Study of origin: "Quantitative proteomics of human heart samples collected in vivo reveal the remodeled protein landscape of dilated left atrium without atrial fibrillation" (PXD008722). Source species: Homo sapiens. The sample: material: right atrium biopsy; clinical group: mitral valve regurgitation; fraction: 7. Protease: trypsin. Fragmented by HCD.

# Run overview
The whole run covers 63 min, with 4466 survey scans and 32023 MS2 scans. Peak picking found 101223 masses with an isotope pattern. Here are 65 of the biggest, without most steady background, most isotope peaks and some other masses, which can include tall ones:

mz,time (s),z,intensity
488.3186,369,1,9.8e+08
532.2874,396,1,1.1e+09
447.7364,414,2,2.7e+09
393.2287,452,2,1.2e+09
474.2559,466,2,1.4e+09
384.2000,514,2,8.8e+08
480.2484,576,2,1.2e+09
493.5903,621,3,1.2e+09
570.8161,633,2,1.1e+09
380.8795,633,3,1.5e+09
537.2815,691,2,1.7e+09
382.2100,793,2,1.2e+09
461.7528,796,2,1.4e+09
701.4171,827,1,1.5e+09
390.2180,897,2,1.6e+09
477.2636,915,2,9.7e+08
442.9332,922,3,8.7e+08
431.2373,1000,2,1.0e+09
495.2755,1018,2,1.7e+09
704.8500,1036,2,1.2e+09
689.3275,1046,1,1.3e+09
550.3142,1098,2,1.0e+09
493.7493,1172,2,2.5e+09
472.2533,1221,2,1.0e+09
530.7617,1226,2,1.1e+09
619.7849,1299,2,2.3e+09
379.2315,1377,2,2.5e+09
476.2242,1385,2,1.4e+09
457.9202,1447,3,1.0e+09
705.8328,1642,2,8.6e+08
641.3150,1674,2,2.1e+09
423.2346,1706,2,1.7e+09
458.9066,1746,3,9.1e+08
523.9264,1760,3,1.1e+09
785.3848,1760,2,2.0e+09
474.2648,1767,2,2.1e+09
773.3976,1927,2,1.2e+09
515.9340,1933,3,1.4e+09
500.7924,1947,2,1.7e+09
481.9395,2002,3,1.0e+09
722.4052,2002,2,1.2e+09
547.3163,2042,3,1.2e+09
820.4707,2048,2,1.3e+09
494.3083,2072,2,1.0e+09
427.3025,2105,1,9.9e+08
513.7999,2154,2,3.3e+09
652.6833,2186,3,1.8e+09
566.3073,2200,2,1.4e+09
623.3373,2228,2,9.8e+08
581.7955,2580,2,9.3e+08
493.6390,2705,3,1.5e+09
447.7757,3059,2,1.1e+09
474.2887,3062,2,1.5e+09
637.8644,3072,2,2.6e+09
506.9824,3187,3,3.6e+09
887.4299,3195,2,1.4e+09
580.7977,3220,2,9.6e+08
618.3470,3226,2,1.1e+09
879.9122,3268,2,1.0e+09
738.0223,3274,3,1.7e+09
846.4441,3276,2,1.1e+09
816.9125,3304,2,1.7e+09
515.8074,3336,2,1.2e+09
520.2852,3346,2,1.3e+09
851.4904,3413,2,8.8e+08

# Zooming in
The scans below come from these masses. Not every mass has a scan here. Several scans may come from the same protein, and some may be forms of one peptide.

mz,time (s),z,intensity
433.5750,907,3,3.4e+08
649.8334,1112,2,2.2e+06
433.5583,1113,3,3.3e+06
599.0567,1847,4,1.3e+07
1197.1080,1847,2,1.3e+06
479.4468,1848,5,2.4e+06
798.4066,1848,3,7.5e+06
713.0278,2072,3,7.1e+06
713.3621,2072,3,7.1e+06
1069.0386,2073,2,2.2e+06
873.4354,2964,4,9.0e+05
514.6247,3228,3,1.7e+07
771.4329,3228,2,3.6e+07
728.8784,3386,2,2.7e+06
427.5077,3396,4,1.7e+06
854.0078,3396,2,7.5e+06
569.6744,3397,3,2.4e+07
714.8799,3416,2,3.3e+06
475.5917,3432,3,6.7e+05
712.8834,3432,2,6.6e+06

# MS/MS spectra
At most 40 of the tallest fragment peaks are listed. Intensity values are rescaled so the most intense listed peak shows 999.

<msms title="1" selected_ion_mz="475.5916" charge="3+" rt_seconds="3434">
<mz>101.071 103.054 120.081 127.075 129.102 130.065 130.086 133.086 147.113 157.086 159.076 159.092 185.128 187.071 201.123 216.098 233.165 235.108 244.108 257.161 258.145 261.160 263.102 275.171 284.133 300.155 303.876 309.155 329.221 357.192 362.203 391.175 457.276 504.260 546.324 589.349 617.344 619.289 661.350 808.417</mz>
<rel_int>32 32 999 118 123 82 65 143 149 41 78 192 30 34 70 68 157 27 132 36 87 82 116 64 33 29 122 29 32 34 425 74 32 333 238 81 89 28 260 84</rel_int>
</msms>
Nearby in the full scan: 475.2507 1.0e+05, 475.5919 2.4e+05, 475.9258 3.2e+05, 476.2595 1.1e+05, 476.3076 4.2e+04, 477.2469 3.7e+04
Peaks accounted for:
147.113: y1 +K
275.171: y2 +Q
362.203: y3 +S
546.324: y5 +AL
661.350: y6 +D
808.417: y7 +F
261.160: b2 +LF
504.260: b4 +WG
617.344: b5 +I
129.102: y1-H2O
130.086: y1-NH3
257.161: y2-H2O
258.145: y2-NH3
457.276: y4-H2O
233.165: a2
589.349: a5
159.076: internal DA-CO
185.128: internal AL
187.071: internal DA
201.123: internal LS
216.098: internal SQ
235.108: internal FD-CO
244.108: internal WG
263.102: internal FD
300.155: internal DAL
357.192: internal WGI
391.175: internal FWG
101.071: Q immonium
120.081: F immonium
159.092: W immonium
Candidate: LFWGIFDALSQK (prob. 99%)
Source protein: Ryanodine receptor 2 (RYR2, Q92736)

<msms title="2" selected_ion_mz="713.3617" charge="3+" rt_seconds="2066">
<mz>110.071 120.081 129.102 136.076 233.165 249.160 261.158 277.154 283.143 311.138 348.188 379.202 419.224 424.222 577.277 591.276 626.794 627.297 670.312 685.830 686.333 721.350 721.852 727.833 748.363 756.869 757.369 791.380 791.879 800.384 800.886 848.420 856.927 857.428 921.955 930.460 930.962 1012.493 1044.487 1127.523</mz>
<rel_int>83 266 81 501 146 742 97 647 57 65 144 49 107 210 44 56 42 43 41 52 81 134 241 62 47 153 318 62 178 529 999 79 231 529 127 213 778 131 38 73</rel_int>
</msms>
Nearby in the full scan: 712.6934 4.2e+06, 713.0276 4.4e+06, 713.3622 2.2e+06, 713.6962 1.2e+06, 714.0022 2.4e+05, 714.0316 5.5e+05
Peaks accounted for:
261.158: y2 +NK
348.188: y3 +S
419.224: y4 +A
1127.523: y11
685.830: y13(2+) +SR
721.350: y14(2+) +A
756.869: y15(2+) +A
800.384: y16(2+) +S
856.927: y17(2+) +L
930.460: y18(2+) +F
277.154: b2 +LY
424.222: b3 +F
129.102: y1-H2O
748.363: y15-NH3(2+)
791.380: y16-H2O(2+)
791.879: y16-NH3(2+)
848.420: y17-NH3(2+)
921.955: y18-NH3(2+)
249.160: a2
283.143: internal YF-CO
311.138: internal YF
110.071: H immonium
120.081: F immonium
136.076: Y immonium
686.333: y13(2+) M+1
721.852: y14(2+) M+1
757.369: y15(2+) M+1
800.886: y16(2+) M+1
857.428: y17(2+) M+1
930.962: y18(2+) M+1
Candidate: LYFLSAASRPLC(cam)SGGHASNK isolated at M+2 (prob. 99%)
Source protein: Ryanodine receptor 2 (RYR2, Q92736)

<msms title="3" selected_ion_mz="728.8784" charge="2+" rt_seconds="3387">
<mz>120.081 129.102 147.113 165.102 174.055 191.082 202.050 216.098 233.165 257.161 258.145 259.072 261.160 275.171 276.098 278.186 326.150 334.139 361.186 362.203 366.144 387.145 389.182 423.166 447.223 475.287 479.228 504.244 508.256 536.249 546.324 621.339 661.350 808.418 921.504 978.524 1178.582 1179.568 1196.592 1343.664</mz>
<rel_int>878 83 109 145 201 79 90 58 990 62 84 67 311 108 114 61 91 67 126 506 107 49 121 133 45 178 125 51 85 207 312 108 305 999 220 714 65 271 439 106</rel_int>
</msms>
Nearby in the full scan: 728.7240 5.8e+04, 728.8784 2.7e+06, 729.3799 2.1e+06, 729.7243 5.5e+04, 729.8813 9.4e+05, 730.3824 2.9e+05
Compared with scan 1, the neutral mass is about 31.99 Da heavier. Recurring here: scan 1's b2, y1, y2, y3, y5, y6 and y7. Shifted by that mass: that scan's b4 to 536.249.
Peaks accounted for:
147.113: y1 +K
275.171: y2 +Q
362.203: y3 +S
475.287: y4 +L
546.324: y5 +A
661.350: y6 +D
808.418: y7 +F
921.504: y8 +I
978.524: y9 +G
1196.592: y10 +W(diox)
1343.664: y11 +F
261.160: b2 +LF
479.228: b3 +W(diox)
536.249: b4 +G
129.102: y1-H2O
257.161: y2-H2O
258.145: y2-NH3
1178.582: y10-H2O
1179.568: y10-NH3
233.165: a2
508.256: a4
216.098: internal SQ
276.098: internal W(diox)G
334.139: internal FDA
366.144: internal FW(diox)
389.182: internal W(diox)GI
423.166: internal FW(diox)G
447.223: internal IFDA
120.081: F immonium
Candidate: LFW(diox)GIFDALSQK (prob. 90%)
Source protein: Ryanodine receptor 2 (RYR2, Q92736)

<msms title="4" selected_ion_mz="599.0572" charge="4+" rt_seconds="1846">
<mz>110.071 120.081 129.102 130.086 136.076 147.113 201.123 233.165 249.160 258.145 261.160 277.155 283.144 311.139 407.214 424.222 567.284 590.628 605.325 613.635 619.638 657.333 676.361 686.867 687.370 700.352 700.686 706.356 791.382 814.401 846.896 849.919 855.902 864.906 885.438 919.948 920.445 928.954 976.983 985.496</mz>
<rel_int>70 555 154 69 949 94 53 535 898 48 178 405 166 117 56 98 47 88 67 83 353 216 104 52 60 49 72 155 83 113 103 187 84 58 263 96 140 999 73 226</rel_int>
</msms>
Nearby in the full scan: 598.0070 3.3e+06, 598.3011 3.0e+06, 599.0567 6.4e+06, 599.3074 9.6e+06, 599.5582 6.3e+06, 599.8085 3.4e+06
Peaks accounted for:
147.113: y1 +K
605.325: y5
676.361: y6 +A
407.214: y7(2+) +H
814.401: y15(2+)
849.919: y16(2+) +A
885.438: y17(2+) +A
590.628: y17(3+)
928.954: y18(2+) +S
619.638: y18(3+)
985.496: y19(2+) +L
657.333: y19(3+)
706.356: y20(3+) +F
277.155: b2 +LY
424.222: b3 +F
129.102: y1-H2O
130.086: y1-NH3
258.145: y2-H2O
919.948: y18-H2O(2+)
920.445: y18-NH3(2+)
976.983: y19-NH3(2+)
249.160: a2
201.123: internal LS
233.165: internal FL-CO
261.160: internal FL
283.144: internal YF-CO
311.139: internal YF
110.071: H immonium
120.081: F immonium
136.076: Y immonium
Candidate: LYFLSAASRPLC(cam)SGGHASNKEK (prob. 90%)
Source protein: Ryanodine receptor 2 (RYR2, Q92736)

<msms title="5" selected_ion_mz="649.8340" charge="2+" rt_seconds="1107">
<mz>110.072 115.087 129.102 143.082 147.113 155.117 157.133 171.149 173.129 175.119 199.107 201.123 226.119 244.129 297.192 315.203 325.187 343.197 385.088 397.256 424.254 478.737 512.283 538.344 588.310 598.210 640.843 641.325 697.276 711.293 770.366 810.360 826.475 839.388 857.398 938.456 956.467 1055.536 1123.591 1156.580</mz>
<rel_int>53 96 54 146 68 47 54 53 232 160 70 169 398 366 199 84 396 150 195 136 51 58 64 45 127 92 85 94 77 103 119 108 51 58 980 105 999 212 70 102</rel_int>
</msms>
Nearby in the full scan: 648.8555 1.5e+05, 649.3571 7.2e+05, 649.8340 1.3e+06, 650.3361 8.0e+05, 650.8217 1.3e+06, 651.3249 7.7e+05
Peaks accounted for:
147.113: y1 +K
397.256: y3 +HL
512.283: y4 +D
641.325: y5 +E
770.366: y6 +E
857.398: y7 +S
956.467: y8 +V
478.737: y8(2+)
1055.536: y9 +V
1156.580: y10 +T
143.082: b2 +AA
244.129: b3 +T
343.197: b4 +V
129.102: y1-H2O
839.388: y7-H2O
938.456: y8-H2O
226.119: b3-H2O
325.187: b4-H2O
424.254: b5-H2O
115.087: a2
315.203: a4
173.129: internal TV-CO
201.123: internal TV
110.072: H immonium
Candidate: AATVVSEEDHLK (prob. 99%)
Source protein: Ryanodine receptor 2 (RYR2, Q92736)

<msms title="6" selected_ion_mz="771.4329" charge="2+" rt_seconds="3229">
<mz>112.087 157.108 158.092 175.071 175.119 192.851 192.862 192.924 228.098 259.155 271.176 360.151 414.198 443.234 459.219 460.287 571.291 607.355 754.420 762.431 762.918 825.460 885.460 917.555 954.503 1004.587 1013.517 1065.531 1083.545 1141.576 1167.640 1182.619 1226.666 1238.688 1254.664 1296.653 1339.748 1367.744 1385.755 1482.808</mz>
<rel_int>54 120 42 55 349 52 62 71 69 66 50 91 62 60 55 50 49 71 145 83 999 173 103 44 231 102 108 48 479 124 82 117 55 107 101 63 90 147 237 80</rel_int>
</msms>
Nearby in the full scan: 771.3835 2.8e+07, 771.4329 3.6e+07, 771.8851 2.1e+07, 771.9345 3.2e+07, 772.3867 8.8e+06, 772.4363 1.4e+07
Peaks accounted for:
175.119: y1 +R
917.555: y7
1004.587: y8 +S
1167.640: y9 +Y
1238.688: y10 +A
1385.755: y11 +F
885.460: b7
443.234: b7(2+)
1013.517: b8 +Q
1141.576: b9 +Q
571.291: b9(2+)
1254.664: b10 +L
1367.744: b11 +I
157.108: y1-H2O
158.092: y1-NH3
271.176: y2-NH3
1226.666: a10
1339.748: a11
762.431: precursor-H2O(2+)
762.918: precursor-NH3(2+)
112.087: R-NH3 immonium
Candidate: RFAYSFLQQLIR (prob. 99%)
Source protein: Ryanodine receptor 2 (RYR2, Q92736)

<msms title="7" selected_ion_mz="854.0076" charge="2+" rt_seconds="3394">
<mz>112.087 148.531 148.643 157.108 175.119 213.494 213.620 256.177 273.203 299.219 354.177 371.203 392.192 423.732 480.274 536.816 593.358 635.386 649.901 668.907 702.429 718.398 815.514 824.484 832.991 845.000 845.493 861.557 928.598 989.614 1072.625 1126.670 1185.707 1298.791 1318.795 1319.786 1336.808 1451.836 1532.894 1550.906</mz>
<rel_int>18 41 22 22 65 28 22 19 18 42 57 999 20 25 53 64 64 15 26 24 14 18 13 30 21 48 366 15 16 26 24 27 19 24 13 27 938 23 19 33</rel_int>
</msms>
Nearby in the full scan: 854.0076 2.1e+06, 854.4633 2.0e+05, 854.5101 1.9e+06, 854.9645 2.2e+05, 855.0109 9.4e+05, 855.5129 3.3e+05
Peaks accounted for:
175.119: y1 +R
635.386: y5
861.557: y7 +LI
989.614: y8 +Q
1126.670: y9 +H
1336.808: y11 +PL
668.907: y11(2+)
1451.836: y12 +D
1550.906: y13 +V
256.177: b2 +RV
371.203: b3 +D
718.398: b6 +PLH
423.732: b7(2+) +Q
480.274: b8(2+) +L
1072.625: b9 +I
536.816: b9(2+)
1185.707: b10 +L
593.358: b10(2+)
1298.791: b11 +L
649.901: b11(2+)
1532.894: b13 +FS
157.108: y1-H2O
392.192: y3-NH3
1318.795: y11-H2O
1319.786: y11-NH3
354.177: b3-NH3
845.000: precursor-H2O(2+)
845.493: precursor-NH3(2+)
702.429: internal PLHQLI
112.087: R-NH3 immonium
Candidate: RVDPLHQLILLFSR (prob. 99%)
Source protein: Ryanodine receptor 2 (RYR2, Q92736)

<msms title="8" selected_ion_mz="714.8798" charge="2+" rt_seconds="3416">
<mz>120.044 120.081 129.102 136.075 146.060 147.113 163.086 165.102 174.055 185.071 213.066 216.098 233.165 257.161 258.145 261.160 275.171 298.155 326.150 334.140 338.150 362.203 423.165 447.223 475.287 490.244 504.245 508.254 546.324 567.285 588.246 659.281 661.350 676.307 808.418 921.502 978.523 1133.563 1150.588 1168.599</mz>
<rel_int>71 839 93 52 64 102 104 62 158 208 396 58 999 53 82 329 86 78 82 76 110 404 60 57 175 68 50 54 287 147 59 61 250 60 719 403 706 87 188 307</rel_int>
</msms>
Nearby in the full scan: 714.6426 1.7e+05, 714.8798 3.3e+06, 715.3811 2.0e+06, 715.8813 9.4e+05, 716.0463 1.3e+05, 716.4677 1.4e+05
Relative to scan 1, the neutral mass is about 3.99 Da heavier. The peaks in common include scan 1's b2, y1, y2, y3, y5, y6 and y7. Moved by the same mass: that scan's b4 to 508.254.
Peaks accounted for:
147.113: y1 +K
275.171: y2 +Q
362.203: y3 +S
475.287: y4 +L
546.324: y5 +A
661.350: y6 +D
808.418: y7 +F
921.502: y8 +I
978.523: y9 +G
1168.599: y10 +W(kyn)
261.160: b2 +LF
508.254: b4 +W(kyn)G
129.102: y1-H2O
257.161: y2-H2O
258.145: y2-NH3
1150.588: y10-H2O
490.244: b4-H2O
233.165: a2
216.098: internal SQ
334.140: internal FDA
338.150: internal FW(kyn)
447.223: internal IFDA
120.081: F immonium
Candidate: LFW(kyn)GIFDALSQK (prob. 90%)
Source protein: Ryanodine receptor 2 (RYR2, Q92736)

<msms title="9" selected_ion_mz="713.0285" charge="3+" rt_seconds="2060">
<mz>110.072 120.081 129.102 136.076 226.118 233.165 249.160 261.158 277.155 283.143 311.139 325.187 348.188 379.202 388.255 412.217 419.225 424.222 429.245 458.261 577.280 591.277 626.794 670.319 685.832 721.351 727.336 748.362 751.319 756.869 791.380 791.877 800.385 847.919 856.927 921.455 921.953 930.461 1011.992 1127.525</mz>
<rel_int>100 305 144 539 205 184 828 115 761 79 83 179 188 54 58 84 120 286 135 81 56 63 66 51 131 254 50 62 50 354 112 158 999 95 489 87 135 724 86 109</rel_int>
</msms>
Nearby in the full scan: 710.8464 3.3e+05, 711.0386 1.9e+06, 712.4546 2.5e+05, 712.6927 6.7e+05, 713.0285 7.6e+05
Peaks accounted for:
261.158: y2 +NK
348.188: y3 +S
419.225: y4 +A
670.319: y7 +GGH
1127.525: y11
685.832: y13(2+) +SR
721.351: y14(2+) +A
756.869: y15(2+) +A
800.385: y16(2+) +S
856.927: y17(2+) +L
930.461: y18(2+) +F
1011.992: y19(2+) +Y
277.155: b2 +LY
424.222: b3 +F
129.102: y1-H2O
748.362: y15-NH3(2+)
791.380: y16-H2O(2+)
791.877: y16-NH3(2+)
847.919: y17-H2O(2+)
921.455: y18-H2O(2+)
921.953: y18-NH3(2+)
249.160: a2
283.143: internal YF-CO
311.139: internal YF
110.072: H immonium
120.081: F immonium
136.076: Y immonium
Candidate: LYFLSAASRPLC(cam)SGGHASNK isolated at M+1 (prob. 99%)
Source protein: Ryanodine receptor 2 (RYR2, Q92736)

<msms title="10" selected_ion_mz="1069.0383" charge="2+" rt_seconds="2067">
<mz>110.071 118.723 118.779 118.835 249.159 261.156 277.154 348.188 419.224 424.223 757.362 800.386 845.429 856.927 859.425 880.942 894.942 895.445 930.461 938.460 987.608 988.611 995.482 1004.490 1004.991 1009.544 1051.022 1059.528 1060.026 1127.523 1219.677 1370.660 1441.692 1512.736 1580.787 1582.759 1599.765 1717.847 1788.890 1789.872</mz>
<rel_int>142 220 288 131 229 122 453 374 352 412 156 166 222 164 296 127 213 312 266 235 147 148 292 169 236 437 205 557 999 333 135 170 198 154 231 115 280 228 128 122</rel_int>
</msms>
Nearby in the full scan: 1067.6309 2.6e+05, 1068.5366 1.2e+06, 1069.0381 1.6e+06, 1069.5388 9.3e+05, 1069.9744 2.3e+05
Peaks accounted for:
261.156: y2 +NK
348.188: y3 +S
419.224: y4 +A
757.362: y8
1127.523: y11 +PLC(cam)
1370.660: y13 +SR
1441.692: y14 +A
1512.736: y15 +A
1599.765: y16 +S
800.386: y16(2+)
856.927: y17(2+) +L
930.461: y18(2+) +F
277.154: b2 +LY
424.223: b3 +F
1009.544: b9
1219.677: b11 +PL
1580.787: b15
1717.847: b16 +H
859.425: b16(2+)
1788.890: b17 +A
894.942: b17(2+)
938.460: b18(2+) +S
995.482: b19(2+) +N
249.159: a2
1059.528: precursor-H2O(2+)
1060.026: precursor-NH3(2+)
110.071: H immonium
895.445: b17(2+) M+1
Candidate: LYFLSAASRPLC(cam)SGGHASNK isolated at M+1 (prob. 99%)
Source protein: Ryanodine receptor 2 (RYR2, Q92736)

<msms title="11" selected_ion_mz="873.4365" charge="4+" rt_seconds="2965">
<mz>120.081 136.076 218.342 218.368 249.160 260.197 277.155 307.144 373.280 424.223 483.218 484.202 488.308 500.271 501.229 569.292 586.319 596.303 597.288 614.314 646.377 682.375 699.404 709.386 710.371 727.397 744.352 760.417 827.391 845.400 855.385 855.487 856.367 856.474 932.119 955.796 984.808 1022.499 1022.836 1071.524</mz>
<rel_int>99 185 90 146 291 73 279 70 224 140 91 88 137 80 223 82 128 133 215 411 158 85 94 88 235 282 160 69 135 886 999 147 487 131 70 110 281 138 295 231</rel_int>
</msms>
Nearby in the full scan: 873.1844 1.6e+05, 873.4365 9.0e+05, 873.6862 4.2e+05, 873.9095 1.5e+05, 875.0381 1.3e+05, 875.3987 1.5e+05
Peaks accounted for:
307.144: y2 +C(cam)K
827.391: y22(3+)
932.119: y25(3+) +ASR
955.796: y26(3+) +A
984.808: y27(3+) +S
1022.499: y28(3+) +L
1071.524: y29(3+) +F
277.155: b2 +LY
424.223: b3 +F
249.160: a2
120.081: F immonium
136.076: Y immonium
1022.836: y28(3+) M+1
Candidate: LYFLSAASRPLC(cam)SGGHASNKEKEMVTSLFC(cam)K isolated at M+2 (prob. 60%); else anything else (prob. 40%)
Source protein: Ryanodine receptor 2 (RYR2, Q92736), if the peptide is right

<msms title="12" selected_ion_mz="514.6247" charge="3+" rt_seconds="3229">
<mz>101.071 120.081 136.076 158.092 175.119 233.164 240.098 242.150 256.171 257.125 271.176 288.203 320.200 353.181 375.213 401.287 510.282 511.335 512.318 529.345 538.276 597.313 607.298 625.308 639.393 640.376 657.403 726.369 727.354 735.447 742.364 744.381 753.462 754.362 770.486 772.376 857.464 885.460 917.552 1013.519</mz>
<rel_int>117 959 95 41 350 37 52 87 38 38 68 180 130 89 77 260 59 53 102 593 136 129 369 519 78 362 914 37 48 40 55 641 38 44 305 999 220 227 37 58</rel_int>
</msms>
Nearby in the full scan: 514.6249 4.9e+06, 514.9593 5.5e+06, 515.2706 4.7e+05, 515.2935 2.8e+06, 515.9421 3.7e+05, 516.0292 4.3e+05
The same neutral mass as scan 6, at another charge and at about the same time. The peaks in common include scan 6's b7, b8, y1 and y7.
Peaks accounted for:
175.119: y1 +R
288.203: y2 +I
401.287: y3 +L
529.345: y4 +Q
657.403: y5 +Q
770.486: y6 +L
917.552: y7 +F
375.213: b3 +RFA
538.276: b4 +Y
625.308: b5 +S
772.376: b6 +F
885.460: b7 +L
1013.519: b8 +Q
158.092: y1-NH3
271.176: y2-NH3
511.335: y4-H2O
512.318: y4-NH3
640.376: y5-NH3
753.462: y6-NH3
607.298: b5-H2O
754.362: b6-H2O
510.282: a4
597.313: a5
744.381: a6
857.464: a7
242.150: internal LQ
257.125: internal QQ
101.071: Q immonium
120.081: F immonium
136.076: Y immonium
Candidate: RFAYSFLQQLIR (prob. 99%)
Source protein: Ryanodine receptor 2 (RYR2, Q92736)

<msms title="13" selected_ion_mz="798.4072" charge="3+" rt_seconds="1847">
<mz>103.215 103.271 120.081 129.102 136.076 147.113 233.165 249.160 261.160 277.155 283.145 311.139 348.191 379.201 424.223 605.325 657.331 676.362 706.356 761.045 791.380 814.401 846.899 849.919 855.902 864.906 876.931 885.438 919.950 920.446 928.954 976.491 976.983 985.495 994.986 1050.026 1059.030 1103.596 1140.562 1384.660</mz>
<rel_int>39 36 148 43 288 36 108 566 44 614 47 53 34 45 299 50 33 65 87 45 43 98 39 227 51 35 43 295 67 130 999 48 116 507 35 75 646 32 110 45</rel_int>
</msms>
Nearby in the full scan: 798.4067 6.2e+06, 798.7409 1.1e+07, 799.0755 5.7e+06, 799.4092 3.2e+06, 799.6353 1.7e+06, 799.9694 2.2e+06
Same neutral mass as scan 4, in a different charge state and at about the same time. Shared peaks include scan 4's y6, y15(2+), y16(2+), y17(2+), y18(2+), y19(2+), y19(3+) and y20(3+).
Peaks accounted for:
147.113: y1 +K
605.325: y5
676.362: y6 +A
1384.660: y13
814.401: y15(2+) +SR
849.919: y16(2+) +A
885.438: y17(2+) +A
928.954: y18(2+) +S
985.495: y19(2+) +L
657.331: y19(3+)
1059.030: y20(2+) +F
706.356: y20(3+)
1140.562: y21(2+) +Y
277.155: b2 +LY
424.223: b3 +F
129.102: y1-H2O
876.931: y17-NH3(2+)
919.950: y18-H2O(2+)
920.446: y18-NH3(2+)
976.491: y19-H2O(2+)
976.983: y19-NH3(2+)
1050.026: y20-H2O(2+)
249.160: a2
233.165: internal FL-CO
261.160: internal FL
283.145: internal YF-CO
311.139: internal YF
348.191: internal FLS
120.081: F immonium
136.076: Y immonium
Candidate: LYFLSAASRPLC(cam)SGGHASNKEK (prob. 99%)
Source protein: Ryanodine receptor 2 (RYR2, Q92736)

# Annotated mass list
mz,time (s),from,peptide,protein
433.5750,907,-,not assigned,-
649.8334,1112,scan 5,AATVVSEEDHLK,RYR2
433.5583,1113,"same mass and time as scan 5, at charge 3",AATVVSEEDHLK,RYR2
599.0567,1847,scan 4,LYFLSAASRPLC(cam)SGGHASNKEK,RYR2
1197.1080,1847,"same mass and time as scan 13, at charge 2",LYFLSAASRPLC(cam)SGGHASNKEK,RYR2
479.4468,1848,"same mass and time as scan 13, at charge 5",LYFLSAASRPLC(cam)SGGHASNKEK,RYR2
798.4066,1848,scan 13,LYFLSAASRPLC(cam)SGGHASNKEK,RYR2
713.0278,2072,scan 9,LYFLSAASRPLC(cam)SGGHASNK isolated at M+1,RYR2
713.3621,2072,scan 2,LYFLSAASRPLC(cam)SGGHASNK isolated at M+2,RYR2
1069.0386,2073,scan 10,LYFLSAASRPLC(cam)SGGHASNK isolated at M+1,RYR2
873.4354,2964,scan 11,LYFLSAASRPLC(cam)SGGHASNKEKEMVTSLFC(cam)K isolated at M+2 (uncertain),"RYR2, if the peptide is right"
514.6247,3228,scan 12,RFAYSFLQQLIR,RYR2
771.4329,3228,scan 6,RFAYSFLQQLIR,RYR2
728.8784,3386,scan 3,LFW(diox)GIFDALSQK,RYR2
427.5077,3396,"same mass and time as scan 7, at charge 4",RVDPLHQLILLFSR,RYR2
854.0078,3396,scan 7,RVDPLHQLILLFSR,RYR2
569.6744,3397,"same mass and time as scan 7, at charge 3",RVDPLHQLILLFSR,RYR2
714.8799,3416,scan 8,LFW(kyn)GIFDALSQK,RYR2
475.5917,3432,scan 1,LFWGIFDALSQK,RYR2
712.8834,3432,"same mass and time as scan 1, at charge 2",LFWGIFDALSQK,RYR2

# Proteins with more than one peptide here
- Scans 1, 2, 3, 4, 5, 6, 7, 8, 9, 10, 12 and 13: 6 peptides of Ryanodine receptor 2 (RYR2, Q92736). These scans cover residues 2644-2655, 2920-2931, 2980-3001, 3330-3341 and 3660-3673 of its 4967 residues. Scan 11 may belong here too.